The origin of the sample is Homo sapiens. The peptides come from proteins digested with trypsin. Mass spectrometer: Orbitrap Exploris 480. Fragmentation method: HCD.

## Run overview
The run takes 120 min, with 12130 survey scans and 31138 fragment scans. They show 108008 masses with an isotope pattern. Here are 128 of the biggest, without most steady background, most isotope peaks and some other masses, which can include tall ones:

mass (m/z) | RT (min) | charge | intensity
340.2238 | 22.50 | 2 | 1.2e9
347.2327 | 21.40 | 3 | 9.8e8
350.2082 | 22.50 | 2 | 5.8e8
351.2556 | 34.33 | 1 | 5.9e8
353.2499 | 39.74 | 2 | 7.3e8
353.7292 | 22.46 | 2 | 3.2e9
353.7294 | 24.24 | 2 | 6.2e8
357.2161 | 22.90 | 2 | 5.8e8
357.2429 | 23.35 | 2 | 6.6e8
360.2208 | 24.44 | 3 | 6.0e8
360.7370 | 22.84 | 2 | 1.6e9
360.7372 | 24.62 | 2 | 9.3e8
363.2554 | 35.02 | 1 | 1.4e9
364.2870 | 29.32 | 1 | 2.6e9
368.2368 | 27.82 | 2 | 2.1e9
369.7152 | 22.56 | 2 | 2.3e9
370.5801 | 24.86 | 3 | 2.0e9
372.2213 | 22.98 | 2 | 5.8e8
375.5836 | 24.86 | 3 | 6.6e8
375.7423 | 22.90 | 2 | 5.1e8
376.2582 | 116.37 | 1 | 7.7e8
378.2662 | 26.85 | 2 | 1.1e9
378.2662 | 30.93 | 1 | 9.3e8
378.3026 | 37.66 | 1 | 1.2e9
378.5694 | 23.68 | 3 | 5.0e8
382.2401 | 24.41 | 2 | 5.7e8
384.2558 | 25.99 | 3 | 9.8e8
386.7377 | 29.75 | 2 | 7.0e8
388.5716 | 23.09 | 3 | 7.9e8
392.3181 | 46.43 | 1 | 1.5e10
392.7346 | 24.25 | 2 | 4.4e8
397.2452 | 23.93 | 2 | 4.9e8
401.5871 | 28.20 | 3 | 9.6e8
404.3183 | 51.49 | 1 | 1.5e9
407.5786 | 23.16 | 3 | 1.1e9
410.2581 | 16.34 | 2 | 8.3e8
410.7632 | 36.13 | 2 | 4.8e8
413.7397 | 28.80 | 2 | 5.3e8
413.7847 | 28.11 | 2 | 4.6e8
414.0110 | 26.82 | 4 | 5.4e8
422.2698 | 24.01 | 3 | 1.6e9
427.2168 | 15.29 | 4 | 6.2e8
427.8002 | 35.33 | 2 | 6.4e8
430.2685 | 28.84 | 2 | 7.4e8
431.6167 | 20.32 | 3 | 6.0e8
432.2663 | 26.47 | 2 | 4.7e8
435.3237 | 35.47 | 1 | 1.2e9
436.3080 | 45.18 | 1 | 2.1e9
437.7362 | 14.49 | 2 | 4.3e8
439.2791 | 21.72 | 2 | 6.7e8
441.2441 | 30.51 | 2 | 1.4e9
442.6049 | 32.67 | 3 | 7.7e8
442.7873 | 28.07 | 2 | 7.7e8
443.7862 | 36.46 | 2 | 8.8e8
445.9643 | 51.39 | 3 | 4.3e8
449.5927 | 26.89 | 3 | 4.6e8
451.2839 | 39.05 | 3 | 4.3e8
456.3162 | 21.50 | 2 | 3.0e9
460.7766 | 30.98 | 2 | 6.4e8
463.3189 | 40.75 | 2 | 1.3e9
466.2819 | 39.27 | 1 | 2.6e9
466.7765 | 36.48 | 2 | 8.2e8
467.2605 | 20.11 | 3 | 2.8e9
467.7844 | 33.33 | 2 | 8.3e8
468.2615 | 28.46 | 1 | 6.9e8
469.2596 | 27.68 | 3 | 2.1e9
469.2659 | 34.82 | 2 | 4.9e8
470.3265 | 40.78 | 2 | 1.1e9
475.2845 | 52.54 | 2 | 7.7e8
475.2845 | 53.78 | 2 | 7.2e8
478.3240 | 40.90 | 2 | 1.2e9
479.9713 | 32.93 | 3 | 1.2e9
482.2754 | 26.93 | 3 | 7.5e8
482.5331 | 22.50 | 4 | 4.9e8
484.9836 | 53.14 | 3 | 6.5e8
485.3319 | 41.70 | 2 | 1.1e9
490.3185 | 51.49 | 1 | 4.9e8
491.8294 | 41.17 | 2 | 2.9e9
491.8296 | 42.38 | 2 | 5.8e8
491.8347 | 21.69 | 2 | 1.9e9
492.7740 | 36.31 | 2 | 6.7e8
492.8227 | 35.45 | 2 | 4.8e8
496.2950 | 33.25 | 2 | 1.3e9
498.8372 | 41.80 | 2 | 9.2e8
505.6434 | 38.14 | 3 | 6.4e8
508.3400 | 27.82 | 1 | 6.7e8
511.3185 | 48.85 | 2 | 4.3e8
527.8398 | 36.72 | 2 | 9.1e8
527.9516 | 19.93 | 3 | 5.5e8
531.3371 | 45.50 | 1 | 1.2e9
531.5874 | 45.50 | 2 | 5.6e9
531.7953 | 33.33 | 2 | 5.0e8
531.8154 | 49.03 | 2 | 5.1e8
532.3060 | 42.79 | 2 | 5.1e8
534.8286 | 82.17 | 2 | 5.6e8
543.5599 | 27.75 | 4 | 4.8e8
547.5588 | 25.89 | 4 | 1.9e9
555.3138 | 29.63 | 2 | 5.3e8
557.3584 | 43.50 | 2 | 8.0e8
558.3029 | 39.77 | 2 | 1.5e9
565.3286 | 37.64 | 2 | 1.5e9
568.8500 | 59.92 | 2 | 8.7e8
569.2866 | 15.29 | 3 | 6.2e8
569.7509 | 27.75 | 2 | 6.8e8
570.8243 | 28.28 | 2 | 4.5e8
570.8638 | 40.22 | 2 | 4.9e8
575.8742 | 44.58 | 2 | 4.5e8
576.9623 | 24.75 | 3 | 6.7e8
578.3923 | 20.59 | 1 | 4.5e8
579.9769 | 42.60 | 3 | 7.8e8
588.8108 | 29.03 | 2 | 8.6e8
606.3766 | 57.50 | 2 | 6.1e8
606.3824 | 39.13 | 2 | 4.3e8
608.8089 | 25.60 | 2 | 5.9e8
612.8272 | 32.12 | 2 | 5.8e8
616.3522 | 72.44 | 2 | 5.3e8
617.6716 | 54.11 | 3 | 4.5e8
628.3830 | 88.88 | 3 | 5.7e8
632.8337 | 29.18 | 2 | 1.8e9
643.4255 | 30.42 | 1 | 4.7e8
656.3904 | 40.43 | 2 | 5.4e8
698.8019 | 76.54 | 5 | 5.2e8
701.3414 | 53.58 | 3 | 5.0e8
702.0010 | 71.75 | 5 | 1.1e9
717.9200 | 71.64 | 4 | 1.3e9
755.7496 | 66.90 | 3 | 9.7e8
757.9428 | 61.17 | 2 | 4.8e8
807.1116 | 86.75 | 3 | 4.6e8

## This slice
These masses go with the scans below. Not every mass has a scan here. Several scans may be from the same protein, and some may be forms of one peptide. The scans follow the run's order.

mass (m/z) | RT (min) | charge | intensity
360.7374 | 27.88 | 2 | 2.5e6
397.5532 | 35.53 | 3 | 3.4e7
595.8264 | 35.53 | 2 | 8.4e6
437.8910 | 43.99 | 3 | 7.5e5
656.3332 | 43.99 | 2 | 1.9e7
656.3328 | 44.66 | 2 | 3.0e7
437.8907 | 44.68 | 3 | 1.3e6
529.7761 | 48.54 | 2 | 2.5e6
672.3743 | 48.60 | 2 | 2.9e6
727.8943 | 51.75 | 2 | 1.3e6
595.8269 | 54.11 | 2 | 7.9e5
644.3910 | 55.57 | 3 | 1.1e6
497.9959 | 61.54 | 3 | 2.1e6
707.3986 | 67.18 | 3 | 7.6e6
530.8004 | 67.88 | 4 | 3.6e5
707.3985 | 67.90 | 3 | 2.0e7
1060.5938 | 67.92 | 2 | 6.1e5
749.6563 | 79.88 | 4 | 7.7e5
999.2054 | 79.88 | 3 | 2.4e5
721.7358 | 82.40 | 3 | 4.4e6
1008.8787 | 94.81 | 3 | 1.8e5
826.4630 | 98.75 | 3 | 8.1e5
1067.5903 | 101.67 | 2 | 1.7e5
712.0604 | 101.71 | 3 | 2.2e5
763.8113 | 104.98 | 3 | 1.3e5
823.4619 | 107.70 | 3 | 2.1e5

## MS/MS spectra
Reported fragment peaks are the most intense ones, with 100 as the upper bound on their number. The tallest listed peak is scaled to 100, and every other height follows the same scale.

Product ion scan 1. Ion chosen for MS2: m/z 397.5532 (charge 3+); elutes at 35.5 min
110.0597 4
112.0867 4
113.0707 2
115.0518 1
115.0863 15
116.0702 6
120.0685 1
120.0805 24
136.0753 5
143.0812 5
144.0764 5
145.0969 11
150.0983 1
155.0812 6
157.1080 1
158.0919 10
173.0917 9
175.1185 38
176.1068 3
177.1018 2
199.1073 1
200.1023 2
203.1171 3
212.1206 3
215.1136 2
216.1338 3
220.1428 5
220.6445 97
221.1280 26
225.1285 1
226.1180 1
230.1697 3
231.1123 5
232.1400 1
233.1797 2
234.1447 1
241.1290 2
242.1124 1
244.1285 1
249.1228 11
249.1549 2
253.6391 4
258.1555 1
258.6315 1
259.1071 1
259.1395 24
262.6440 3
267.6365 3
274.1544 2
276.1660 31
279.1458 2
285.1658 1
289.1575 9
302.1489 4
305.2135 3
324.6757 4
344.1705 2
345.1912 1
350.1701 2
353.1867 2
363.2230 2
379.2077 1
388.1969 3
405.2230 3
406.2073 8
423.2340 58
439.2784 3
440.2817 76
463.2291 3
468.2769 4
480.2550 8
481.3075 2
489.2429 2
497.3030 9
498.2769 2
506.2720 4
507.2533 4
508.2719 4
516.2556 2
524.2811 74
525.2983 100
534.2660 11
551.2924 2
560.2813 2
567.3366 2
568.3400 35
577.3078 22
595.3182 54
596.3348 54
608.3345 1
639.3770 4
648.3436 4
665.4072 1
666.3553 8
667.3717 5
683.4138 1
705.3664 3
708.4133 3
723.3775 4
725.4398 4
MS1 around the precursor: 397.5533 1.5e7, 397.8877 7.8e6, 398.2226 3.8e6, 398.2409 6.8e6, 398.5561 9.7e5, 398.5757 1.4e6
Identified fragments: immonium R-NH3 (112.0867) | int. AA-CO (115.0863) | immonium F (120.0805) | immonium Y (136.0753) | int. AA (143.0812) | int. AT-CO (145.0969) | int. AT-H2O (155.0812) | y1-H2O (157.1080) | y1-NH3 (158.0919) | int. AT (173.0917) | y1 (175.1185) | int. GAA (200.1023) | y3-H2O 2+ (203.1171) | y3 2+ (212.1206) | int. TF-CO (221.1280) | int. AAT-H2O (226.1180) | int. TF-H2O (231.1123) | int. AAT (244.1285) | int. TF (249.1228) | y4-H2O 2+ (253.6391) | y2-H2O (258.1555) | y2-NH3 (259.1395) | y4 2+ (262.6440) | y2 (276.1660) | y5-H2O 2+ (289.1575) | cleaved tag (305.2135) | y6-H2O 2+ (324.6757) | int. TFT (350.1701) | y7-H2O 2+ (353.1867) | y3-H2O (405.2230) | y3-NH3 (406.2073) | y3 (423.2340) | a1 (440.2817) | b1 (468.2769) | a2 (497.3030) | y4-H2O (506.2720) | y4-NH3 (507.2533) | y4 (524.2811) | b2 (525.2983) | a3 (568.3400) | y5-H2O (577.3078) | y5 (595.3182) | b3 (596.3348) | a4 (639.3770) | y6-H2O (648.3436) | y6 (666.3553) | b4 (667.3717) | y7-H2O (705.3664) | y7 (723.3775)
Rank 1: (tmtpro)-YGAATFTR
Match confidence: 99%
Source protein: Alpha-2-macroglobulin (A2M, P01023) (or a close relative)

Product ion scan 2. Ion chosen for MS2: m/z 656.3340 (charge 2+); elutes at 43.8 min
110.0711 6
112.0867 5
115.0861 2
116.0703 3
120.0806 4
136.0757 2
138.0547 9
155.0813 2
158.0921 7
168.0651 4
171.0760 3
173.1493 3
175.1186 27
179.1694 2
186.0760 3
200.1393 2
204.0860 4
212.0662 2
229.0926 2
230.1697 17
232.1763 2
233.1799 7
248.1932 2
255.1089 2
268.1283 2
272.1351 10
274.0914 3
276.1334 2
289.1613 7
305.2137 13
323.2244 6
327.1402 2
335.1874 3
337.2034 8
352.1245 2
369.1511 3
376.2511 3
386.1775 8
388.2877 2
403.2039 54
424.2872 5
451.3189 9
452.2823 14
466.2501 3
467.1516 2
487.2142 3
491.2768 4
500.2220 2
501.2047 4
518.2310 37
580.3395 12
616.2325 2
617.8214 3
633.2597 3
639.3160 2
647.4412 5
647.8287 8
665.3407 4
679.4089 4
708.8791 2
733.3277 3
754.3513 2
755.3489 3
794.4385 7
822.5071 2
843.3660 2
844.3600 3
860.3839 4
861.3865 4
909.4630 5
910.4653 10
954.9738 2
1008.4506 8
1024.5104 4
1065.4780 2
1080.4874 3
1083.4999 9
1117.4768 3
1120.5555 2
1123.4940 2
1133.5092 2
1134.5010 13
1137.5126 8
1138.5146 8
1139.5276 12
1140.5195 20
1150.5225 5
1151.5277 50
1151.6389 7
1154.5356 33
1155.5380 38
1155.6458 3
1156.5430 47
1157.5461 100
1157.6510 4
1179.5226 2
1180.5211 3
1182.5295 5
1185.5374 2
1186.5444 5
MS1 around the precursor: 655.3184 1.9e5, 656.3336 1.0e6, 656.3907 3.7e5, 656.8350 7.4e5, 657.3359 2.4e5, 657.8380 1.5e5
Identified fragments: immonium R-NH3 (112.0867) | immonium F (120.0806) | y1-NH3 (158.0921) | y1 (175.1186) | y2-NH3 (272.1351) | y2 (289.1613) | cleaved tag (305.2137) | y3-NH3 (386.1775) | y3 (403.2039) | a1 (424.2872) | b1 (452.2823) | y4-H2O (500.2220) | y4-NH3 (501.2047) | y4 (518.2310) | b2 (580.3395) | y5-NH3 (616.2325) | y5 (633.2597) | b3 (679.4089) | b4 (794.4385) | y7-NH3 (843.3660) | y7 (860.3839) | y7 M+1 (861.3865) | b5 (909.4630)
Rank 1: (tmtpro)-FQVDN(deam)NNR
Match confidence: 99%
Source protein: Alpha-2-macroglobulin (A2M, P01023)

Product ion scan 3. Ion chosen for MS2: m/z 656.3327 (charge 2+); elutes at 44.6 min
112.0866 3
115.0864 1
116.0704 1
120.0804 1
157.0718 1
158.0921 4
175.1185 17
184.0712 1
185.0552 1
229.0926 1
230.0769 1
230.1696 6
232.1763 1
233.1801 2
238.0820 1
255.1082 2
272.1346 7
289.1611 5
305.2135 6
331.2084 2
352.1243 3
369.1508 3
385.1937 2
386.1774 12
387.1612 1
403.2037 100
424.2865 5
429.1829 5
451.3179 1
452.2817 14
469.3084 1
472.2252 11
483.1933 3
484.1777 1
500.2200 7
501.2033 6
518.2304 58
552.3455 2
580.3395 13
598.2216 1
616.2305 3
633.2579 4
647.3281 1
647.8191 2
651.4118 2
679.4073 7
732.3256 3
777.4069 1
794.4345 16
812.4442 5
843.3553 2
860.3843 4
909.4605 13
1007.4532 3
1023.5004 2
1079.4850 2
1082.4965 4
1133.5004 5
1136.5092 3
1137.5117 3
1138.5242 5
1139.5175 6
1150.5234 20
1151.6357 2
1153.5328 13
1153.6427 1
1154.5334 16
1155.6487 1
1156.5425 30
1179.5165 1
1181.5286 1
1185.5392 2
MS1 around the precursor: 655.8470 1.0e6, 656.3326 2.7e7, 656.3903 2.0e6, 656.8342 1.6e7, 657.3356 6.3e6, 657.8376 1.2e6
Same precursor as scan 2. Shared peaks include that scan's b4, b5, y1, y2, y3, y4, y5 and y7.
Identified fragments: immonium R-NH3 (112.0866) | immonium F (120.0804) | y1-NH3 (158.0921) | y1 (175.1185) | int. NN (229.0926) | int. N(deam)N (230.0769) | y2-NH3 (272.1346) | y2 (289.1611) | cleaved tag (305.2135) | y3-H2O (385.1937) | y3-NH3 (386.1774) | y3 (403.2037) | a1 (424.2865) | b1 (452.2817) | y4-H2O (500.2200) | y4-NH3 (501.2033) | y4 (518.2304) | a2 (552.3455) | b2 (580.3395) | y5-NH3 (616.2305) | y5 (633.2579) | parent-H2O 2+ (647.3281) | parent-NH3 2+ (647.8191) | a3 (651.4118) | b3 (679.4073) | y6 (732.3256) | b4-NH3 (777.4069) | b4 (794.4345) | y7-NH3 (843.3553) | y7 (860.3843) | b5 (909.4605) | b6 (1023.5004)
Rank 1: (tmtpro)-FQVDN(deam)NNR
Match confidence: 99%
Source protein: Alpha-2-macroglobulin (A2M, P01023)

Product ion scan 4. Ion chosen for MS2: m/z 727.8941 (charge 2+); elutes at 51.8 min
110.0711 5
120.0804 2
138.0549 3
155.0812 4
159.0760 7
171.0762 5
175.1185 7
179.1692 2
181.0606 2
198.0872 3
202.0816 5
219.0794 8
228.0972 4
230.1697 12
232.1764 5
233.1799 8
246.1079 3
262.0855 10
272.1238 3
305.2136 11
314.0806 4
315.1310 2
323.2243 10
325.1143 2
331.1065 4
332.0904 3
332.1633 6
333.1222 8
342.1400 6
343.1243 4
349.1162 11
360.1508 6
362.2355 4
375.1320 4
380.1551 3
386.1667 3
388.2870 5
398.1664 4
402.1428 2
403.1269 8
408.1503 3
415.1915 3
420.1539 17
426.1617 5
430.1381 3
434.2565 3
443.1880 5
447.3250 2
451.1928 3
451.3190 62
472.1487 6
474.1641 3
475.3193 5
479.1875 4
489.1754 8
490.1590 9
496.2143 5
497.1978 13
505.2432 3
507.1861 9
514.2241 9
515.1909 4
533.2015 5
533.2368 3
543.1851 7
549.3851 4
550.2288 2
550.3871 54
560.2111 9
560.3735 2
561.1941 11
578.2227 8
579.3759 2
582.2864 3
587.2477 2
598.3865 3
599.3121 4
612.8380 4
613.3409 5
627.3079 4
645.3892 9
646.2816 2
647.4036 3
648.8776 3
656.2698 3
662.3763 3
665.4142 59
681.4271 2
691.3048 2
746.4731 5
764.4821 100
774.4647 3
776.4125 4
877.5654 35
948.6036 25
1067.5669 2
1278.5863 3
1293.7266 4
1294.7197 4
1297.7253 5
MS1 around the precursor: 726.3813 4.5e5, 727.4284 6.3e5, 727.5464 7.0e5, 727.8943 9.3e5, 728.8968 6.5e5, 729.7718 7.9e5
Identified fragments: b2 (159.0760) | int. SN (202.0816) | int. M(ox)A (219.0794) | b3-H2O (228.0972) | b3 (246.1079) | int. NM(ox) (262.0855) | cleaved tag (305.2136) | int. SNM(ox)-H2O (331.1065) | int. M(ox)AI (332.1633) | int. NM(ox)A (333.1222) | b4-H2O (342.1400) | b4-NH3 (343.1243) | int. SNM(ox) (349.1162) | b4 (360.1508) | int. ASNM(ox) (420.1539) | b5-CH4SO (443.1880) | y1 (451.3190) | a5 (479.1875) | b5-H2O (489.1754) | b5-NH3 (490.1590) | b5 (507.1861) | b6-CH4SO (514.2241) | a6 (550.2288) | y2 (550.3871) | b6-H2O (560.2111) | b6-NH3 (561.1941) | b6 (578.2227) | b7-CH4SO (627.3079) | y3-H2O (647.4036) | y3 (665.4142) | b7 (691.3048) | y4-H2O (746.4731) | y4 (764.4821) | y5 (877.5654) | y6 (948.6036)
Rank 1: SASNM(ox)AIVDVK(tmtpro)
Match confidence: 99%
Source protein: Alpha-2-macroglobulin (A2M, P01023)

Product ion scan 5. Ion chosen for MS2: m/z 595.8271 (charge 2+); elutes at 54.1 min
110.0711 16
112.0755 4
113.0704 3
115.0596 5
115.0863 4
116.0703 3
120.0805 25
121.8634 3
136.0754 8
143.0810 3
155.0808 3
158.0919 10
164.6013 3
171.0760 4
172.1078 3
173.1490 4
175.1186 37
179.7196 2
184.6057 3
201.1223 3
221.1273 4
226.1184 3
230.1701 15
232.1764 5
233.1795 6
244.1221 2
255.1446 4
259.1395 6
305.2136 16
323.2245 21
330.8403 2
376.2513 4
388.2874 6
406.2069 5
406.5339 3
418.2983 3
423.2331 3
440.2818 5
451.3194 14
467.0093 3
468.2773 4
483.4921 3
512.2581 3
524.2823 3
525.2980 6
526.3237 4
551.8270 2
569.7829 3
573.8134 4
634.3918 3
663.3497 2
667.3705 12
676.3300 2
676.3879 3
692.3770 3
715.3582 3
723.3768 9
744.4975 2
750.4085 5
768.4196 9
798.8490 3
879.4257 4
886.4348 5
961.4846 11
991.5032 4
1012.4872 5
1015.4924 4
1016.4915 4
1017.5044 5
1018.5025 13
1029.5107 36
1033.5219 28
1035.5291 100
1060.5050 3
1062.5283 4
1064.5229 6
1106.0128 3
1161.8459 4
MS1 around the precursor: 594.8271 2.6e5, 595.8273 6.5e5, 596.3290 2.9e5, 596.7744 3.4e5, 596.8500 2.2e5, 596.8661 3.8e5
The same neutral mass as scan 1, at another charge, but 19 min later. The peaks in common include scan 1's b1, b2, b4, y1, y3, y4 and y7.
Identified fragments: immonium F (120.0805) | immonium Y (136.0754) | y1-NH3 (158.0919) | y1 (175.1186) | y2-NH3 (259.1395) | cleaved tag (305.2136) | y3-NH3 (406.2069) | y3 (423.2331) | a1 (440.2818) | b1 (468.2773) | y4 (524.2823) | b2 (525.2980) | b4 (667.3705) | y7 (723.3768) | b5-H2O (750.4085) | b5 (768.4196)
Rank 1: (tmtpro)-YGAATFTR
Match confidence: 95%
Source protein: Alpha-2-macroglobulin (A2M, P01023) (or a close relative)

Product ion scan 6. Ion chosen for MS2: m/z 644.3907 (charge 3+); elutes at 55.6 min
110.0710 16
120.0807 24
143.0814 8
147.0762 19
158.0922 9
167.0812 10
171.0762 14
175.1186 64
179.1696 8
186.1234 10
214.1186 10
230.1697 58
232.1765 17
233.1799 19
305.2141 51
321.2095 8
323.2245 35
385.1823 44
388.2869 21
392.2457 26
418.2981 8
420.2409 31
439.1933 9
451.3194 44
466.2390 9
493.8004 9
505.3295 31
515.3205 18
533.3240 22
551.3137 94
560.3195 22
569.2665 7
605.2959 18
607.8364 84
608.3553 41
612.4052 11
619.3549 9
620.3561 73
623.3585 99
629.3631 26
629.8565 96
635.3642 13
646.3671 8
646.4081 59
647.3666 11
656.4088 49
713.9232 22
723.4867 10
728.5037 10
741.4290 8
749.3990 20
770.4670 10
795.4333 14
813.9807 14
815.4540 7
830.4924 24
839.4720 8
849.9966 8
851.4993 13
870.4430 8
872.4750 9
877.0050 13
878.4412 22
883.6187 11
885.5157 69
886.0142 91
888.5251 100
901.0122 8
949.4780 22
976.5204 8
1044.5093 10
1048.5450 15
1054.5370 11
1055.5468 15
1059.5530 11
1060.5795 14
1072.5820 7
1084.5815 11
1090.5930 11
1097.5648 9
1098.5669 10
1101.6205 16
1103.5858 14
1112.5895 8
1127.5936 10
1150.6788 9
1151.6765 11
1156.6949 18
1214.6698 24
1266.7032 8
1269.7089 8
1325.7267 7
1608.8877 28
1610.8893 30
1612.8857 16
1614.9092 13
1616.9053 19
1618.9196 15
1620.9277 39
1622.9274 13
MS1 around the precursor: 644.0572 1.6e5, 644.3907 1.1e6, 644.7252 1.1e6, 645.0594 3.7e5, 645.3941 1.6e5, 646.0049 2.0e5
Identified fragments: cleaved tag (305.2141) | b1 (392.2457) | y1 (451.3194) | b2 (505.3295) | b3 (620.3561) | y6 2+ (656.4088) | y7 2+ (713.9232) | b4 (749.3990) | y8 2+ (770.4670) | b5 (878.4412) | y2 (883.6187) | b6 (949.4780) | b7 (1048.5450)
Rank 1: (tmtpro)-SLN(deam)EEAVK(tmtpro)K(tmtpro)
Match confidence: 90%
Source protein: Alpha-2-macroglobulin (A2M, P01023)

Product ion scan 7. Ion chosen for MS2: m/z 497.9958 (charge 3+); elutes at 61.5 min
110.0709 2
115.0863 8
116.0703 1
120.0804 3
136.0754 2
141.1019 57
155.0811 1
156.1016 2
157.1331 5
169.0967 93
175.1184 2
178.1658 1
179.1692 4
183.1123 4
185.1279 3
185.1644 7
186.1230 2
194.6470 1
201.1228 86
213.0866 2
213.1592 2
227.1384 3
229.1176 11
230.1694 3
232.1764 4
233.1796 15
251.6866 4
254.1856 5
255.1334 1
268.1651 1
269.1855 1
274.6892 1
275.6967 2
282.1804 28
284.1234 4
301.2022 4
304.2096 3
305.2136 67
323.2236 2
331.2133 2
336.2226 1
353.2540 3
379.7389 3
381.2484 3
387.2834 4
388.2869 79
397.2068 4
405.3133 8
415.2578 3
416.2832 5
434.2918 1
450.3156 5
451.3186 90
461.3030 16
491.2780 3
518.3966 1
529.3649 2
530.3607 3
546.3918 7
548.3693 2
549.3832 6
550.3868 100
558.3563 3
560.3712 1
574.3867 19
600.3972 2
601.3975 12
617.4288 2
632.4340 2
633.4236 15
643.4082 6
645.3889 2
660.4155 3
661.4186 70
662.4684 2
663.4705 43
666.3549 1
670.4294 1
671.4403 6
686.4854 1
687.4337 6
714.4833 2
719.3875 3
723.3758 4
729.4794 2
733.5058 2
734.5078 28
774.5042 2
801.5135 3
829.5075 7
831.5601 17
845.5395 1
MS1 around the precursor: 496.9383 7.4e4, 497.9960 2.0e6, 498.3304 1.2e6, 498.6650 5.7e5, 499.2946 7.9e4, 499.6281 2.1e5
Identified fragments: int. PA-CO (141.1019) | int. AI-CO (157.1331) | int. PA (169.0967) | int. AI (185.1279) | int. IV-CO (185.1644) | a2 (201.1228) | int. IV (213.1592) | b2 (229.1176) | y2 2+ (275.6967) | int. PAI (282.1804) | cleaved tag (305.2136) | b3 2+ (331.2133) | b4 2+ (379.7389) | int. PAIV (381.2484) | b5 2+ (415.2578) | y5 2+ (416.2832) | y1-NH3 (434.2918) | y1 (451.3186) | int. LK(tmtpro)-CO (518.3966) | int. K(tmtpro)P (530.3607) | int. LK(tmtpro) (546.3918) | y2 (550.3868) | int. K(tmtpro)PA (601.3975) | y6 2+ (632.4340) | a3 (633.4236) | b3-H2O (643.4082) | b3 (661.4186) | y3 (663.4705) | int. LK(tmtpro)PA (714.4833) | y4 (734.5078) | a5 (801.5135) | b5 (829.5075) | y5 (831.5601)
Rank 1: DLK(tmtpro)PAIVK(tmtpro)
Match confidence: 99%
Source protein: Alpha-2-macroglobulin (A2M, P01023) (or a close relative)

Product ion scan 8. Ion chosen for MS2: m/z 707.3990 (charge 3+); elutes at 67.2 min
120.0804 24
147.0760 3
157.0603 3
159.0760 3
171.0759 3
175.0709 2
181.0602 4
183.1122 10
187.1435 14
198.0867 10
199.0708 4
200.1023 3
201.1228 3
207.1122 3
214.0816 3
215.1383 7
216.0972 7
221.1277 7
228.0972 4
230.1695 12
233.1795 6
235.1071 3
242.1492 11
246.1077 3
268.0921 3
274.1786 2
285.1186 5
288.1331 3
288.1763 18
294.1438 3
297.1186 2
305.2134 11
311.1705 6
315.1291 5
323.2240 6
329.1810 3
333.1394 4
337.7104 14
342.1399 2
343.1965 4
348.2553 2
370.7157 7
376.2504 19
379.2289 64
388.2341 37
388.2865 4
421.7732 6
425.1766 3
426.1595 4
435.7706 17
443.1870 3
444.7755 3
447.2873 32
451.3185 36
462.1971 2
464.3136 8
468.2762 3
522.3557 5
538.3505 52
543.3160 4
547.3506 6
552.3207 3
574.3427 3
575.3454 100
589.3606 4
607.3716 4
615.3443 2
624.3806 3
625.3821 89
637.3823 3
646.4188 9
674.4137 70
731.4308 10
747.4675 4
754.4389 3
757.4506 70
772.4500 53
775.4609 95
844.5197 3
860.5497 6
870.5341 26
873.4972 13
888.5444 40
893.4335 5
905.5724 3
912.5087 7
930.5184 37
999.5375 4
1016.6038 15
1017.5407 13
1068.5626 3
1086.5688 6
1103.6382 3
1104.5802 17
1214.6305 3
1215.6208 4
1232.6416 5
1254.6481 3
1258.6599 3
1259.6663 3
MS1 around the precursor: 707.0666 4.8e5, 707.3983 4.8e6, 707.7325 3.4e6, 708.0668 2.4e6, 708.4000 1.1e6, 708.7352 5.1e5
Identified fragments: immonium F (120.0804) | int. SS-CO (147.0760) | int. SS-H2O (157.0603) | int. GT (159.0760) | int. SS (175.0709) | int. VT-H2O (183.1122) | int. TI-CO (187.1435) | int. QS-H2O (198.0867) | int. AQ (200.1023) | int. VT (201.1228) | int. FS-CO (207.1122) | int. TI (215.1383) | int. QS (216.0972) | int. SGT-H2O (228.0972) | int. FS (235.1071) | int. IQ (242.1492) | int. SGT (246.1077) | cleaved tag (305.2134) | int. QVT-H2O (311.1705) | int. QVT (329.1810) | int. SSGT (333.1394) | int. TIQ (343.1965) | a1 (348.2553) | b1 (376.2504) | b2 (447.2873) | y1 (451.3185) | y2 (538.3505) | a3 (547.3506) | b3 (575.3454) | y3-H2O (607.3716) | y3 (625.3821) | a4 (646.4188) | b4 (674.4137) | a5 (747.4675) | y4-H2O (754.4389) | b5-H2O (757.4506) | y4 (772.4500) | b5 (775.4609) | a6 (860.5497) | b6-H2O (870.5341) | y5 (873.4972) | b6 (888.5444) | y6-H2O (912.5087) | y6 (930.5184) | y7-H2O (999.5375) | b7 (1016.6038) | y8-H2O (1086.5688) | b8 (1103.6382) | y8 (1104.5802) | y9-H2O (1214.6305) | y9-NH3 (1215.6208) | y9 (1232.6416)
Rank 1: (tmtpro)-AAQVTIQSSGTFSSK(tmtpro)
Match confidence: 99%
Source protein: Alpha-2-macroglobulin (A2M, P01023)

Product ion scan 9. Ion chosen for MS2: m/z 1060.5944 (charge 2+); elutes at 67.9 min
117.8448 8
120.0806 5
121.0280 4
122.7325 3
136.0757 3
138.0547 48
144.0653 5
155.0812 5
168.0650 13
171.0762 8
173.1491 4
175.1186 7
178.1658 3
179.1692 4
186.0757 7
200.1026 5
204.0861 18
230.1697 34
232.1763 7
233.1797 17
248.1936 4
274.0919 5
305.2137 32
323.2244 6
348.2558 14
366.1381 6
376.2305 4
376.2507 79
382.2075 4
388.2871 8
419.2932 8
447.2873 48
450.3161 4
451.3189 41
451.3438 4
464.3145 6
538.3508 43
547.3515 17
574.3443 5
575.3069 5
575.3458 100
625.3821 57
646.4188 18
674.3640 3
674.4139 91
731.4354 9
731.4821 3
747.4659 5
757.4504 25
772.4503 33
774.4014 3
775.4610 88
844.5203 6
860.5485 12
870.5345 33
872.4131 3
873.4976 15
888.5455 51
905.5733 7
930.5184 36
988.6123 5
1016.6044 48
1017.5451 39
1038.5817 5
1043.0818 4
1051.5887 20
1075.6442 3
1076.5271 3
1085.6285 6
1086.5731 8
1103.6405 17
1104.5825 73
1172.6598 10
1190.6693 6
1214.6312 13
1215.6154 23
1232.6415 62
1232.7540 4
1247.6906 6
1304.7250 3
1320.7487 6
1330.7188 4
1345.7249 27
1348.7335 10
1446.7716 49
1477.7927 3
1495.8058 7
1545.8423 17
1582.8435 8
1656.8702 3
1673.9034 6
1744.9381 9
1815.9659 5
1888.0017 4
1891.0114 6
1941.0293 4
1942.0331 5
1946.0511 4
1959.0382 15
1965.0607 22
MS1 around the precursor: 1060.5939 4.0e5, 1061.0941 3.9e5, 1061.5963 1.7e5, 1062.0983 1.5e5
Same neutral mass as scan 8, at another charge. The peaks in common include scan 8's y1, y2, y3, y4, y5, y6, y8 and y9.
Identified fragments: immonium F (120.0806) | int. AQ (200.1026) | cleaved tag (305.2137) | a1 (348.2558) | b1 (376.2507) | a2 (419.2932) | b2 (447.2873) | y1 (451.3189) | y2 (538.3508) | a3 (547.3515) | b3 (575.3458) | y3 (625.3821) | a4 (646.4188) | b4 (674.4139) | a5 (747.4659) | b5-H2O (757.4504) | y4 (772.4503) | b5 (775.4610) | a6 (860.5485) | b6-H2O (870.5345) | y5 (873.4976) | b6 (888.5455) | y6 (930.5184) | a7 (988.6123) | b7 (1016.6044) | y7 (1017.5451) | parent-H2O 2+ (1051.5887) | a8 (1075.6442) | b8-H2O (1085.6285) | y8-H2O (1086.5731) | b8 (1103.6405) | y8 (1104.5825) | b9-H2O (1172.6598) | b9 (1190.6693) | y9-H2O (1214.6312) | y9-NH3 (1215.6154) | y9 (1232.6415) | b10 (1247.6906) | a11 (1320.7487) | b11-H2O (1330.7188) | y10 (1345.7249) | b11 (1348.7335) | y11 (1446.7716) | b12-H2O (1477.7927) | b12 (1495.8058) | y12 (1545.8423) | b13 (1582.8435) | y13-NH3 (1656.8702) | y13 (1673.9034) | y14 (1744.9381)
Rank 1: (tmtpro)-AAQVTIQSSGTFSSK(tmtpro)
Match confidence: 99%
Source protein: Alpha-2-macroglobulin (A2M, P01023)

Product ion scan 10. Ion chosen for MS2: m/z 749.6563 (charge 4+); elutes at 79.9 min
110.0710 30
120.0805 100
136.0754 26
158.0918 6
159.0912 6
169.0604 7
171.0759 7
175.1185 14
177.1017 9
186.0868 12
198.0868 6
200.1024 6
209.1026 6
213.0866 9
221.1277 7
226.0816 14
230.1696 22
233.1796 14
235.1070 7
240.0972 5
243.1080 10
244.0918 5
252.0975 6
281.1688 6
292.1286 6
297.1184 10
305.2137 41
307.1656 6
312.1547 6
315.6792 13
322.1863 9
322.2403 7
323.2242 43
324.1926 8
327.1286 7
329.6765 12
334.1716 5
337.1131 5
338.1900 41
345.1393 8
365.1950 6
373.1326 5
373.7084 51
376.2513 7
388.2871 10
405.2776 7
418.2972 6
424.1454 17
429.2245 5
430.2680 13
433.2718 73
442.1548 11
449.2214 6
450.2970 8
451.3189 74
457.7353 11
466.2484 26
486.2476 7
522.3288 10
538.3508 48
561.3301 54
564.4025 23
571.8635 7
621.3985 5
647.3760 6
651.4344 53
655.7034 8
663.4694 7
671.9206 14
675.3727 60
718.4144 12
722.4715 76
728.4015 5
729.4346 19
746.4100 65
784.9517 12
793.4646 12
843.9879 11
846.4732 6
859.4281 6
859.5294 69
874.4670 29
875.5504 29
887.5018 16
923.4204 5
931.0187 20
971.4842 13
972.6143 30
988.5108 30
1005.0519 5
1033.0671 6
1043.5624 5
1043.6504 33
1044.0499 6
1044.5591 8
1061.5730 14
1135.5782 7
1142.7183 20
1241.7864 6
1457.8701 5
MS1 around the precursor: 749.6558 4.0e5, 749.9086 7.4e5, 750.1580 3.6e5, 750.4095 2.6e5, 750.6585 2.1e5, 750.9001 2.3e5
Identified fragments: immonium H (110.0710) | immonium F (120.0805) | int. NA-CO (158.0918) | int. NA (186.0868) | int. AQ (200.1024) | int. HA (209.1026) | int. FS (235.1070) | int. QN (243.1080) | int. QD (244.0918) | int. GFS (292.1286) | cleaved tag (305.2137) | int. ALH (322.1863) | int. TQD-H2O (327.1286) | int. TQD (345.1393) | a1 (405.2776) | y5 2+ (430.2680) | b1 (433.2718) | y1 (451.3189) | y7 2+ (522.3288) | y2 (538.3508) | b2 (561.3301) | y8 2+ (571.8635) | y9 2+ (621.3985) | a3 (647.3760) | y3 (651.4344) | y10 2+ (671.9206) | b3 (675.3727) | a4 (718.4144) | y4 (722.4715) | b4-H2O (728.4015) | y11 2+ (729.4346) | b4 (746.4100) | y12-NH3 2+ (784.9517) | y12 2+ (793.4646) | y13 2+ (843.9879) | a5 (846.4732) | y5 (859.5294) | b5 (874.4670) | y14 2+ (887.5018) | y15 2+ (931.0187) | b7-NH3 (971.4842) | y6 (972.6143) | b7 (988.5108) | y17 2+ (1033.0671) | y7 (1043.6504) | y18 2+ (1061.5730) | b8 (1135.5782) | y8 (1142.7183) | y9 (1241.7864) | y11 (1457.8701)
Rank 1: (tmtpro)-QQNAQGGFSSTQDTVVALHALSK(tmtpro)
Match confidence: 99%
Source protein: Alpha-2-macroglobulin (A2M, P01023)

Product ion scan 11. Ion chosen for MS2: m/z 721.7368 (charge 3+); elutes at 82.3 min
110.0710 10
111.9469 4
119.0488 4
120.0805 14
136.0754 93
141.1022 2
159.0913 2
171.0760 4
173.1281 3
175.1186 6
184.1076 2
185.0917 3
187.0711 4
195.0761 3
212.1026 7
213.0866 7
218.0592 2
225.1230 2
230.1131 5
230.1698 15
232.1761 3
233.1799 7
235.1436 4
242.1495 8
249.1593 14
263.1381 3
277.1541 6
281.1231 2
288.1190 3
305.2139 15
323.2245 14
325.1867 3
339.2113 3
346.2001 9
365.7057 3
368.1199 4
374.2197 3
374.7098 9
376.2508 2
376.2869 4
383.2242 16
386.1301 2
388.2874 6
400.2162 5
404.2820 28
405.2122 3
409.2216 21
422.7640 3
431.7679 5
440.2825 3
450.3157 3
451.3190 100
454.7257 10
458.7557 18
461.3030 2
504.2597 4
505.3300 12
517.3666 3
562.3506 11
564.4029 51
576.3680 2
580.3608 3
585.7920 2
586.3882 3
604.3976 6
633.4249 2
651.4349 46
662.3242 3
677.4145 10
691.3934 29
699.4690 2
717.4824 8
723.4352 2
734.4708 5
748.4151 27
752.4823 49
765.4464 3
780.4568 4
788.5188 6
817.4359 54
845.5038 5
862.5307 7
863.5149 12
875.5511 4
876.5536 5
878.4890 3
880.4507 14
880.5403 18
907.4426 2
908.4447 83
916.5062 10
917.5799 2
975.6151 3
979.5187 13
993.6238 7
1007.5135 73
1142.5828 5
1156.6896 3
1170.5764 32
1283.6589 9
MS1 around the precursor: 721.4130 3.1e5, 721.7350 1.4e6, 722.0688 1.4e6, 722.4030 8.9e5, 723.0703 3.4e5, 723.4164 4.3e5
Identified fragments: immonium Y (136.0754) | int. GE (187.0711) | int. QT-H2O (212.1026) | int. GC(cam) (218.0592) | int. QT (230.1131) | int. VY-CO (235.1436) | int. LQ (242.1495) | int. YL-CO (249.1593) | int. VY (263.1381) | int. YL (277.1541) | int. TGE (288.1190) | cleaved tag (305.2139) | a1 (376.2869) | b1 (404.2820) | int. YLQ (405.2122) | y5-H2O 2+ (431.7679) | y1 (451.3190) | b2 (505.3300) | b3 (562.3506) | y2 (564.4029) | y3-H2O (633.4249) | y3 (651.4349) | b4 (691.3934) | y4-H2O (734.4708) | b5 (748.4151) | y4 (752.4823) | y5-H2O (862.5307) | y5-NH3 (863.5149) | a6 (880.4507) | y5 (880.5403) | b6 (908.4447) | y6-H2O (975.6151) | a7 (979.5187) | y6 (993.6238) | b7 (1007.5135) | a8 (1142.5828) | y7 (1156.6896) | b8 (1170.5764) | b9 (1283.6589)
Rank 1: (tmtpro)-VTGEGC(cam)VYLQTSLK(tmtpro)
Match confidence: 99%
Source protein: Alpha-2-macroglobulin (A2M, P01023)

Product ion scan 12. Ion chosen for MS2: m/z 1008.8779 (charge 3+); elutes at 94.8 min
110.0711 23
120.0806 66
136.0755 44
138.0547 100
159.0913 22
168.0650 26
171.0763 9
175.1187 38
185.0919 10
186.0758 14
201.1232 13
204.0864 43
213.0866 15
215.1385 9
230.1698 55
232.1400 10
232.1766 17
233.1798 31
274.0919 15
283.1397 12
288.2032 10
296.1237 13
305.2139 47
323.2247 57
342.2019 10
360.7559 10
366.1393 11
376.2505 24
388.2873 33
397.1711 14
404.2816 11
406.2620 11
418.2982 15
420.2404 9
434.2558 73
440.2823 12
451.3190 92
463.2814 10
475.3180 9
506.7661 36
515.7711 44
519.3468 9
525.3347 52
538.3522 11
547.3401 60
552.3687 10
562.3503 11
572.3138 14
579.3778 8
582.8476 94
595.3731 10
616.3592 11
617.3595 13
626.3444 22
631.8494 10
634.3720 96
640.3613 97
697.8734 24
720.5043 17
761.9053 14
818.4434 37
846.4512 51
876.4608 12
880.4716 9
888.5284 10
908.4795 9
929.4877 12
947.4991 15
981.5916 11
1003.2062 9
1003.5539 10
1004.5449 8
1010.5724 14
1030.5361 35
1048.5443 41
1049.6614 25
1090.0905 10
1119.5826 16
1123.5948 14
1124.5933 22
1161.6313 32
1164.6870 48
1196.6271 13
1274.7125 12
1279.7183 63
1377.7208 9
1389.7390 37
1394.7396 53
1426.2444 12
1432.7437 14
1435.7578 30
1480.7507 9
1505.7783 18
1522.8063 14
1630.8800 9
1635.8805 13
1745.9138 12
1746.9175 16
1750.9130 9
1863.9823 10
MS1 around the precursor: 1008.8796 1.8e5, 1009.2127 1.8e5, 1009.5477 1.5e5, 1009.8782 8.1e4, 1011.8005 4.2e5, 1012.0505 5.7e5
Identified fragments: int. SP (185.0919) | int. IS (201.1232) | int. PD (213.0866) | int. TL (215.1385) | cleaved tag (305.2139) | int. LLD (342.2019) | y3 2+ (360.7559) | a1 (406.2620) | b1 (434.2558) | y1 (451.3190) | a2 (519.3468) | y6 2+ (525.3347) | b2 (547.3401) | y7 2+ (582.8476) | b3-H2O (616.3592) | y8-NH3 2+ (631.8494) | b3 (634.3720) | y8 2+ (640.3613) | y9 2+ (697.8734) | y3 (720.5043) | y10 2+ (761.9053) | y11 2+ (818.4434) | b5 (846.4512) | b6-H2O (929.4877) | b6 (947.4991) | parent-NH3 3+ (1003.2062) | b7-H2O (1030.5361) | b7 (1048.5443) | y6 (1049.6614) | y16 2+ (1090.0905) | b8 (1161.6313) | y7 (1164.6870) | b9 (1274.7125) | y8 (1279.7183) | y9-NH3 (1377.7208) | b10 (1389.7390) | y9 (1394.7396) | y10-NH3 (1505.7783) | y10 (1522.8063) | b12 (1630.8800) | y11 (1635.8805) | b13 (1745.9138) | b13 M+1 (1746.9175) | y12 (1750.9130) | y13 (1863.9823)
Rank 1: (tmtpro)-EISPDTTLLDLQN(deam)N(deam)DISELRK(tmtpro)
Match confidence: 99%
Source protein: Biglycan (BGN, P21810)

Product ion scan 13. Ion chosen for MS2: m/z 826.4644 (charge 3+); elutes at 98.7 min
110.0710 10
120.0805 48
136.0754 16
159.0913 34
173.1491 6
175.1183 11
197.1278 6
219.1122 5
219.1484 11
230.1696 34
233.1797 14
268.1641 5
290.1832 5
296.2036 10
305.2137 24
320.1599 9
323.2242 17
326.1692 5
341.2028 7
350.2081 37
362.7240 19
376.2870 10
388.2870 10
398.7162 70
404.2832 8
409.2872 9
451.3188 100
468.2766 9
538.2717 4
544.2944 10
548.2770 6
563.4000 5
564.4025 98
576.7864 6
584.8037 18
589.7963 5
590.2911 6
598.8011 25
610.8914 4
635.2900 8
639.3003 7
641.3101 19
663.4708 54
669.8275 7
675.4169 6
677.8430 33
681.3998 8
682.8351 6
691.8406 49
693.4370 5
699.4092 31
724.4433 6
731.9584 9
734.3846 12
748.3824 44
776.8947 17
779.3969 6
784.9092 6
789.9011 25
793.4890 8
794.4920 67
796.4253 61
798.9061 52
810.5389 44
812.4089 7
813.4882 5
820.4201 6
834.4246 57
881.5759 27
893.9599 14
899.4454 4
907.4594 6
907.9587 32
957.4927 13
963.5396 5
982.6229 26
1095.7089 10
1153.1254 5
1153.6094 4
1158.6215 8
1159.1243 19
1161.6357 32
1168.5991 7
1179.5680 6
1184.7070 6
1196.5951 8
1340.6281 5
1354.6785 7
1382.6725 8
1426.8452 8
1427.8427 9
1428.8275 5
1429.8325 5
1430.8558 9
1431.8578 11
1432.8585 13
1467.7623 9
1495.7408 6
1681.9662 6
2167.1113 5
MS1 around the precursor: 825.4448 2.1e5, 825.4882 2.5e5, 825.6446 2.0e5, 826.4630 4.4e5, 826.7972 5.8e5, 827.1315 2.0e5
Identified fragments: immonium F (120.0805) | immonium Y (136.0754) | immonium W (159.0913) | int. AF (219.1122) | cleaved tag (305.2137) | int. TAF (320.1599) | b3 2+ (341.2028) | b4 2+ (398.7162) | y1 (451.3188) | b1 (468.2766) | b7 2+ (548.2770) | y2 (564.4025) | b8-H2O 2+ (589.7963) | b8-NH3 2+ (590.2911) | b8 2+ (598.8011) | y3 (663.4708) | b3 (681.3998) | b9-H2O 2+ (682.8351) | b9 2+ (691.8406) | b10 2+ (748.3824) | b4-NH3 (779.3969) | b11-H2O 2+ (789.9011) | b4 (796.4253) | b11 2+ (798.9061) | y4 (810.5389) | b12 2+ (834.4246) | y5 (881.5759) | b13-NH3 2+ (899.4454) | b5-NH3 (907.4594) | b13 2+ (907.9587) | b14 2+ (957.4927) | y6 (982.6229) | y7 (1095.7089) | a8 (1168.5991) | b8-NH3 (1179.5680) | b8 (1196.5951) | a9 (1354.6785) | b9 (1382.6725) | y12 (1681.9662)
Rank 1: (tmtpro)-YGRN(deam)QGNTWLTAFVLK(tmtpro)
Match confidence: 99%
Source protein: Alpha-2-macroglobulin (A2M, P01023) (or a close relative)

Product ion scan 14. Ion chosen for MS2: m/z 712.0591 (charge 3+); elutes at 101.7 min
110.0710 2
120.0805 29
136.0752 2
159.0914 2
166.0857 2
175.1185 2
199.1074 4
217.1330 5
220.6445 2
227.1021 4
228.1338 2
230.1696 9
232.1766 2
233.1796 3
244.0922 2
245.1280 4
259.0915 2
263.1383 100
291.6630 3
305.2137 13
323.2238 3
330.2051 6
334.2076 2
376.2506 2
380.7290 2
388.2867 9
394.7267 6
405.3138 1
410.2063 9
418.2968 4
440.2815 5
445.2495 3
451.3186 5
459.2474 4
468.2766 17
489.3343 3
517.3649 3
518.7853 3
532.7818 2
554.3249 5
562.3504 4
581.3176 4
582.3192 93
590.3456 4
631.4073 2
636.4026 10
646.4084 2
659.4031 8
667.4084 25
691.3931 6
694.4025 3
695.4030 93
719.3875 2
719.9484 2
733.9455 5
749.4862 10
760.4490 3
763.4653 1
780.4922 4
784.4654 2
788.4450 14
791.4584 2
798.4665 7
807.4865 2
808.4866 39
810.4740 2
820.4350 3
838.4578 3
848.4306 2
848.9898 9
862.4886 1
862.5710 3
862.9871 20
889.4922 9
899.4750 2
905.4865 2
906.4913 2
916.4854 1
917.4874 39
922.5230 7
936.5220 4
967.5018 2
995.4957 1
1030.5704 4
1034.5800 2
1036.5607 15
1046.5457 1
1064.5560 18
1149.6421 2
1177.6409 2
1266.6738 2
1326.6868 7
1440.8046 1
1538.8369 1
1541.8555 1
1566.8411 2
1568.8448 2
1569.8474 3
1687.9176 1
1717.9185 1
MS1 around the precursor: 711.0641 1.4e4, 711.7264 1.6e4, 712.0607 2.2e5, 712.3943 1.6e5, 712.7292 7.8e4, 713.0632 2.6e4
Identified fragments: immonium F (120.0805) | immonium Y (136.0752) | y1 (166.0857) | int. PE-CO (199.1074) | int. PE (227.1021) | int. NI (228.1338) | y2-H2O (245.1280) | int. EE (259.0915) | y2 (263.1383) | cleaved tag (305.2137) | y3 (410.2063) | a1 (440.2815) | b1 (468.2766) | a2 (554.3249) | int. EK(tmtpro) (562.3504) | b2 (582.3192) | int. PEK(tmtpro) (659.4031) | a3 (667.4084) | int. EK(tmtpro)E (691.3931) | b3 (695.4030) | b7 2+ (733.9455) | a4 (780.4922) | int. PEK(tmtpro)E (788.4450) | b4-NH3 (791.4584) | b8 2+ (798.4665) | b4 (808.4866) | int. EK(tmtpro)EE (820.4350) | int. K(tmtpro)EEF (838.4578) | b9 2+ (862.9871) | int. PEK(tmtpro)EE (917.4874) | b10 2+ (936.5220) | b6 (1034.5800) | int. PEK(tmtpro)EEF (1064.5560) | y8 (1326.6868)
Rank 1: (tmtpro)-YNILPEK(tmtpro)EEFPF
Match confidence: 99%
Source protein: Alpha-2-macroglobulin (A2M, P01023)

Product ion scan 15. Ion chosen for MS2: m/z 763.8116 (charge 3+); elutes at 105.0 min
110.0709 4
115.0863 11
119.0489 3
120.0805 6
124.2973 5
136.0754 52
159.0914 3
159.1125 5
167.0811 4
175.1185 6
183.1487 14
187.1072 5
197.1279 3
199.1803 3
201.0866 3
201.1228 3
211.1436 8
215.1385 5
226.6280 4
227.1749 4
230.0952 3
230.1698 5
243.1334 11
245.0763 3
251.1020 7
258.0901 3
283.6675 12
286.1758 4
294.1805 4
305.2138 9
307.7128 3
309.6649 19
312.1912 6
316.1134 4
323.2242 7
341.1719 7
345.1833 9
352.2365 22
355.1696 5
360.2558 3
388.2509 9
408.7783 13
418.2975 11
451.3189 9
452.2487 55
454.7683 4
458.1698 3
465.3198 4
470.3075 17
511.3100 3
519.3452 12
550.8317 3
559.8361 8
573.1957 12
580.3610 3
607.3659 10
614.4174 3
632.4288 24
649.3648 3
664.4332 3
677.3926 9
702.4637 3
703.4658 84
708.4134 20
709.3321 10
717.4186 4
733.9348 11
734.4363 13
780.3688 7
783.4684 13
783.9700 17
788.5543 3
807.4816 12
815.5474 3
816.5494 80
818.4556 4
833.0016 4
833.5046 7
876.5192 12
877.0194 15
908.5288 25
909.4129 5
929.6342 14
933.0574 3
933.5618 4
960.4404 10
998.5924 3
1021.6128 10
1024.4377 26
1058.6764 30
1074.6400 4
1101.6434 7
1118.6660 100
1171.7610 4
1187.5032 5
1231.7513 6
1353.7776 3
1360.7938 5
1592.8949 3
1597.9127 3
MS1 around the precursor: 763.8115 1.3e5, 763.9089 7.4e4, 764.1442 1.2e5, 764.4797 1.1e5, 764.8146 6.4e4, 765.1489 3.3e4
Identified fragments: immonium H (110.0709) | y1 (175.1185) | int. IP-CO (183.1487) | int. PV (197.1279) | int. LL-CO (199.1803) | int. TV (201.1228) | int. IP (211.1436) | int. TI (215.1385) | int. LL (227.1749) | int. LE (243.1334) | int. TIA (286.1758) | int. PLT-H2O (294.1805) | cleaved tag (305.2138) | int. PLT (312.1912) | b1 (418.2975) | y8 2+ (454.7683) | y4 (470.3075) | y9 2+ (511.3100) | b2 (519.3452) | y10-H2O 2+ (550.8317) | y10 2+ (559.8361) | y5 (607.3659) | b3-H2O (614.4174) | b3 (632.4288) | int. PLTVTH (649.3648) | b4 (703.4658) | y6 (708.4134) | a5 (788.5543) | y7 (807.4816) | b5 (816.5494) | y8 (908.5288) | b6 (929.6342) | y9 (1021.6128) | b7 (1058.6764) | y10-NH3 (1101.6434) | y10 (1118.6660) | b8 (1171.7610) | y11 (1231.7513) | y12 (1360.7938)
Rank 1: (tmtpro)-ITIALLEIPLTVTHPVVR
Match confidence: 99%
Source protein: Alpha-2-macroglobulin (A2M, P01023)

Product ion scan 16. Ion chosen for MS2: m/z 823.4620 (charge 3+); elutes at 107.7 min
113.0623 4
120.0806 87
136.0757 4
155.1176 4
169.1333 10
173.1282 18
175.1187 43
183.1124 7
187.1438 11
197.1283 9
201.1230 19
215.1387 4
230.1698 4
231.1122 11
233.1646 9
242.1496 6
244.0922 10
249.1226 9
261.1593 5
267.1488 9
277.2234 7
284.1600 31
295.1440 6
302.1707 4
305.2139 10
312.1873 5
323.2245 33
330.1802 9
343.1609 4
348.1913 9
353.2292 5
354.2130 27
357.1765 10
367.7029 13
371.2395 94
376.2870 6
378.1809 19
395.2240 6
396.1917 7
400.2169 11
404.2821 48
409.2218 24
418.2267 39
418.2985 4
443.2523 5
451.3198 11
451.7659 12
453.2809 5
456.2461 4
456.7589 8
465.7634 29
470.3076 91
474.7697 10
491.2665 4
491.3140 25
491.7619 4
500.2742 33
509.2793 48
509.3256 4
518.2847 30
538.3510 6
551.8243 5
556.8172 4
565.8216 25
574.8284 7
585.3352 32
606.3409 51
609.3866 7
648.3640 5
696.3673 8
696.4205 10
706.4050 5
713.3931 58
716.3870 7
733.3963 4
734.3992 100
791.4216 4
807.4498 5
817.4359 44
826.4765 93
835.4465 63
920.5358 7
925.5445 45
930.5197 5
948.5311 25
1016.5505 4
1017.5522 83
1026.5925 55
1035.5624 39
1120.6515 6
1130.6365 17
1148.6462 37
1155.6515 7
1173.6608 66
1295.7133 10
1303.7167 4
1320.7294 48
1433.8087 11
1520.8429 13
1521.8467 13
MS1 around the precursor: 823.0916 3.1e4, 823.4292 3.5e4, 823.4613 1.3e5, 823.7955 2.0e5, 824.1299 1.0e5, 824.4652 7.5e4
Identified fragments: immonium F (120.0806) | int. VP-CO (169.1333) | int. LS-CO (173.1282) | y1 (175.1187) | int. LS-H2O (183.1124) | int. TL-CO (187.1438) | int. VP (197.1283) | int. LS (201.1230) | int. TL (215.1387) | int. FT-H2O (231.1122) | int. LF-CO (233.1646) | int. LQ (242.1496) | int. N(deam)Q (244.0922) | int. FT (249.1226) | int. LF (261.1593) | int. FF-CO (267.1488) | int. TLS-H2O (284.1600) | int. FF (295.1440) | int. TLS (302.1707) | cleaved tag (305.2139) | int. QDV (343.1609) | y6-H2O 2+ (348.1913) | y3-H2O (353.2292) | y3-NH3 (354.2130) | int. LQD (357.1765) | y3 (371.2395) | a1 (376.2870) | int. FFT-H2O (378.1809) | int. FFT (396.1917) | b1 (404.2821) | y4-NH3 (453.2809) | int. VLQD (456.2461) | y4 (470.3076) | b2 (491.3140) | y5 (585.3352) | b3 (606.3409) | y6-NH3 (696.3673) | a4 (706.4050) | y6 (713.3931) | b4-H2O (716.3870) | b4 (734.3992) | a5 (807.4498) | b5-H2O (817.4359) | y7 (826.4765) | b5 (835.4465) | a6 (920.5358) | y8 (925.5445) | b6-H2O (930.5197) | b6 (948.5311) | b7-H2O (1017.5522) | y9 (1026.5925) | b7 (1035.5624) | a8 (1120.6515) | b8-H2O (1130.6365) | b8 (1148.6462) | y10-H2O (1155.6515) | y10 (1173.6608) | b9 (1295.7133) | y11 (1320.7294) | y12 (1433.8087) | y13 (1520.8429) | y13 M+1 (1521.8467)
Rank 1: (tmtpro)-VSN(deam)QTLSLFFTVLQDVPVR
Match confidence: 99%
Source protein: Alpha-2-macroglobulin (A2M, P01023)

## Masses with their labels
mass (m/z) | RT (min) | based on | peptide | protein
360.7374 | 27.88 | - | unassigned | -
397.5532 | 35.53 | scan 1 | (tmtpro)-YGAATFTR | A2M (or a close relative)
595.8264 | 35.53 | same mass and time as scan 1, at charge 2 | (tmtpro)-YGAATFTR | A2M (or a close relative)
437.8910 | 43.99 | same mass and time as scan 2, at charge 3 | (tmtpro)-FQVDN(deam)NNR | A2M
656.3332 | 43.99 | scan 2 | (tmtpro)-FQVDN(deam)NNR | A2M
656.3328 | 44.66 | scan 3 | (tmtpro)-FQVDN(deam)NNR | A2M
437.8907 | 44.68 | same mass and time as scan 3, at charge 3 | (tmtpro)-FQVDN(deam)NNR | A2M
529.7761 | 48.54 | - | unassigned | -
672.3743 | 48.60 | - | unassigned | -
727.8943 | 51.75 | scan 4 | SASNM(ox)AIVDVK(tmtpro) | A2M
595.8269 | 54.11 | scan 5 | (tmtpro)-YGAATFTR | A2M (or a close relative)
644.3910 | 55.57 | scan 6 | (tmtpro)-SLN(deam)EEAVK(tmtpro)K(tmtpro) | A2M
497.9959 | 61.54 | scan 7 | DLK(tmtpro)PAIVK(tmtpro) | A2M (or a close relative)
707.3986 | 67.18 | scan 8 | (tmtpro)-AAQVTIQSSGTFSSK(tmtpro) | A2M
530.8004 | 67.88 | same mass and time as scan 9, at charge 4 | (tmtpro)-AAQVTIQSSGTFSSK(tmtpro) | A2M
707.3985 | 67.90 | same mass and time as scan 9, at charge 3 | (tmtpro)-AAQVTIQSSGTFSSK(tmtpro) | A2M
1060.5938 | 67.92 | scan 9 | (tmtpro)-AAQVTIQSSGTFSSK(tmtpro) | A2M
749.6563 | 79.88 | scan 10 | (tmtpro)-QQNAQGGFSSTQDTVVALHALSK(tmtpro) | A2M
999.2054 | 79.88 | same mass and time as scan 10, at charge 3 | (tmtpro)-QQNAQGGFSSTQDTVVALHALSK(tmtpro) | A2M
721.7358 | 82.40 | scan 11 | (tmtpro)-VTGEGC(cam)VYLQTSLK(tmtpro) | A2M
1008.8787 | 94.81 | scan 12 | (tmtpro)-EISPDTTLLDLQN(deam)N(deam)DISELRK(tmtpro) | BGN
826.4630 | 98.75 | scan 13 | (tmtpro)-YGRN(deam)QGNTWLTAFVLK(tmtpro) | A2M (or a close relative)
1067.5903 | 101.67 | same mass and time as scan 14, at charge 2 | (tmtpro)-YNILPEK(tmtpro)EEFPF | A2M
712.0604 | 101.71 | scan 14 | (tmtpro)-YNILPEK(tmtpro)EEFPF | A2M
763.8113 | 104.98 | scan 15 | (tmtpro)-ITIALLEIPLTVTHPVVR | A2M
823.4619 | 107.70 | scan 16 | (tmtpro)-VSN(deam)QTLSLFFTVLQDVPVR | A2M

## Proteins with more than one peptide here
- Scans 1, 2, 3, 4, 5, 6, 7, 8, 9, 10, 11, 13, 14, 15 and 16: 12 peptides of Alpha-2-macroglobulin (A2M, P01023). These scans cover residues 1032-1047, 1105-1122, 1169-1177, 1241-1271, 1275-1297, 1316-1341, 1374-1384 and 1422-1448 of its 1474 residues. 3 of the peptides could also come from a close relative.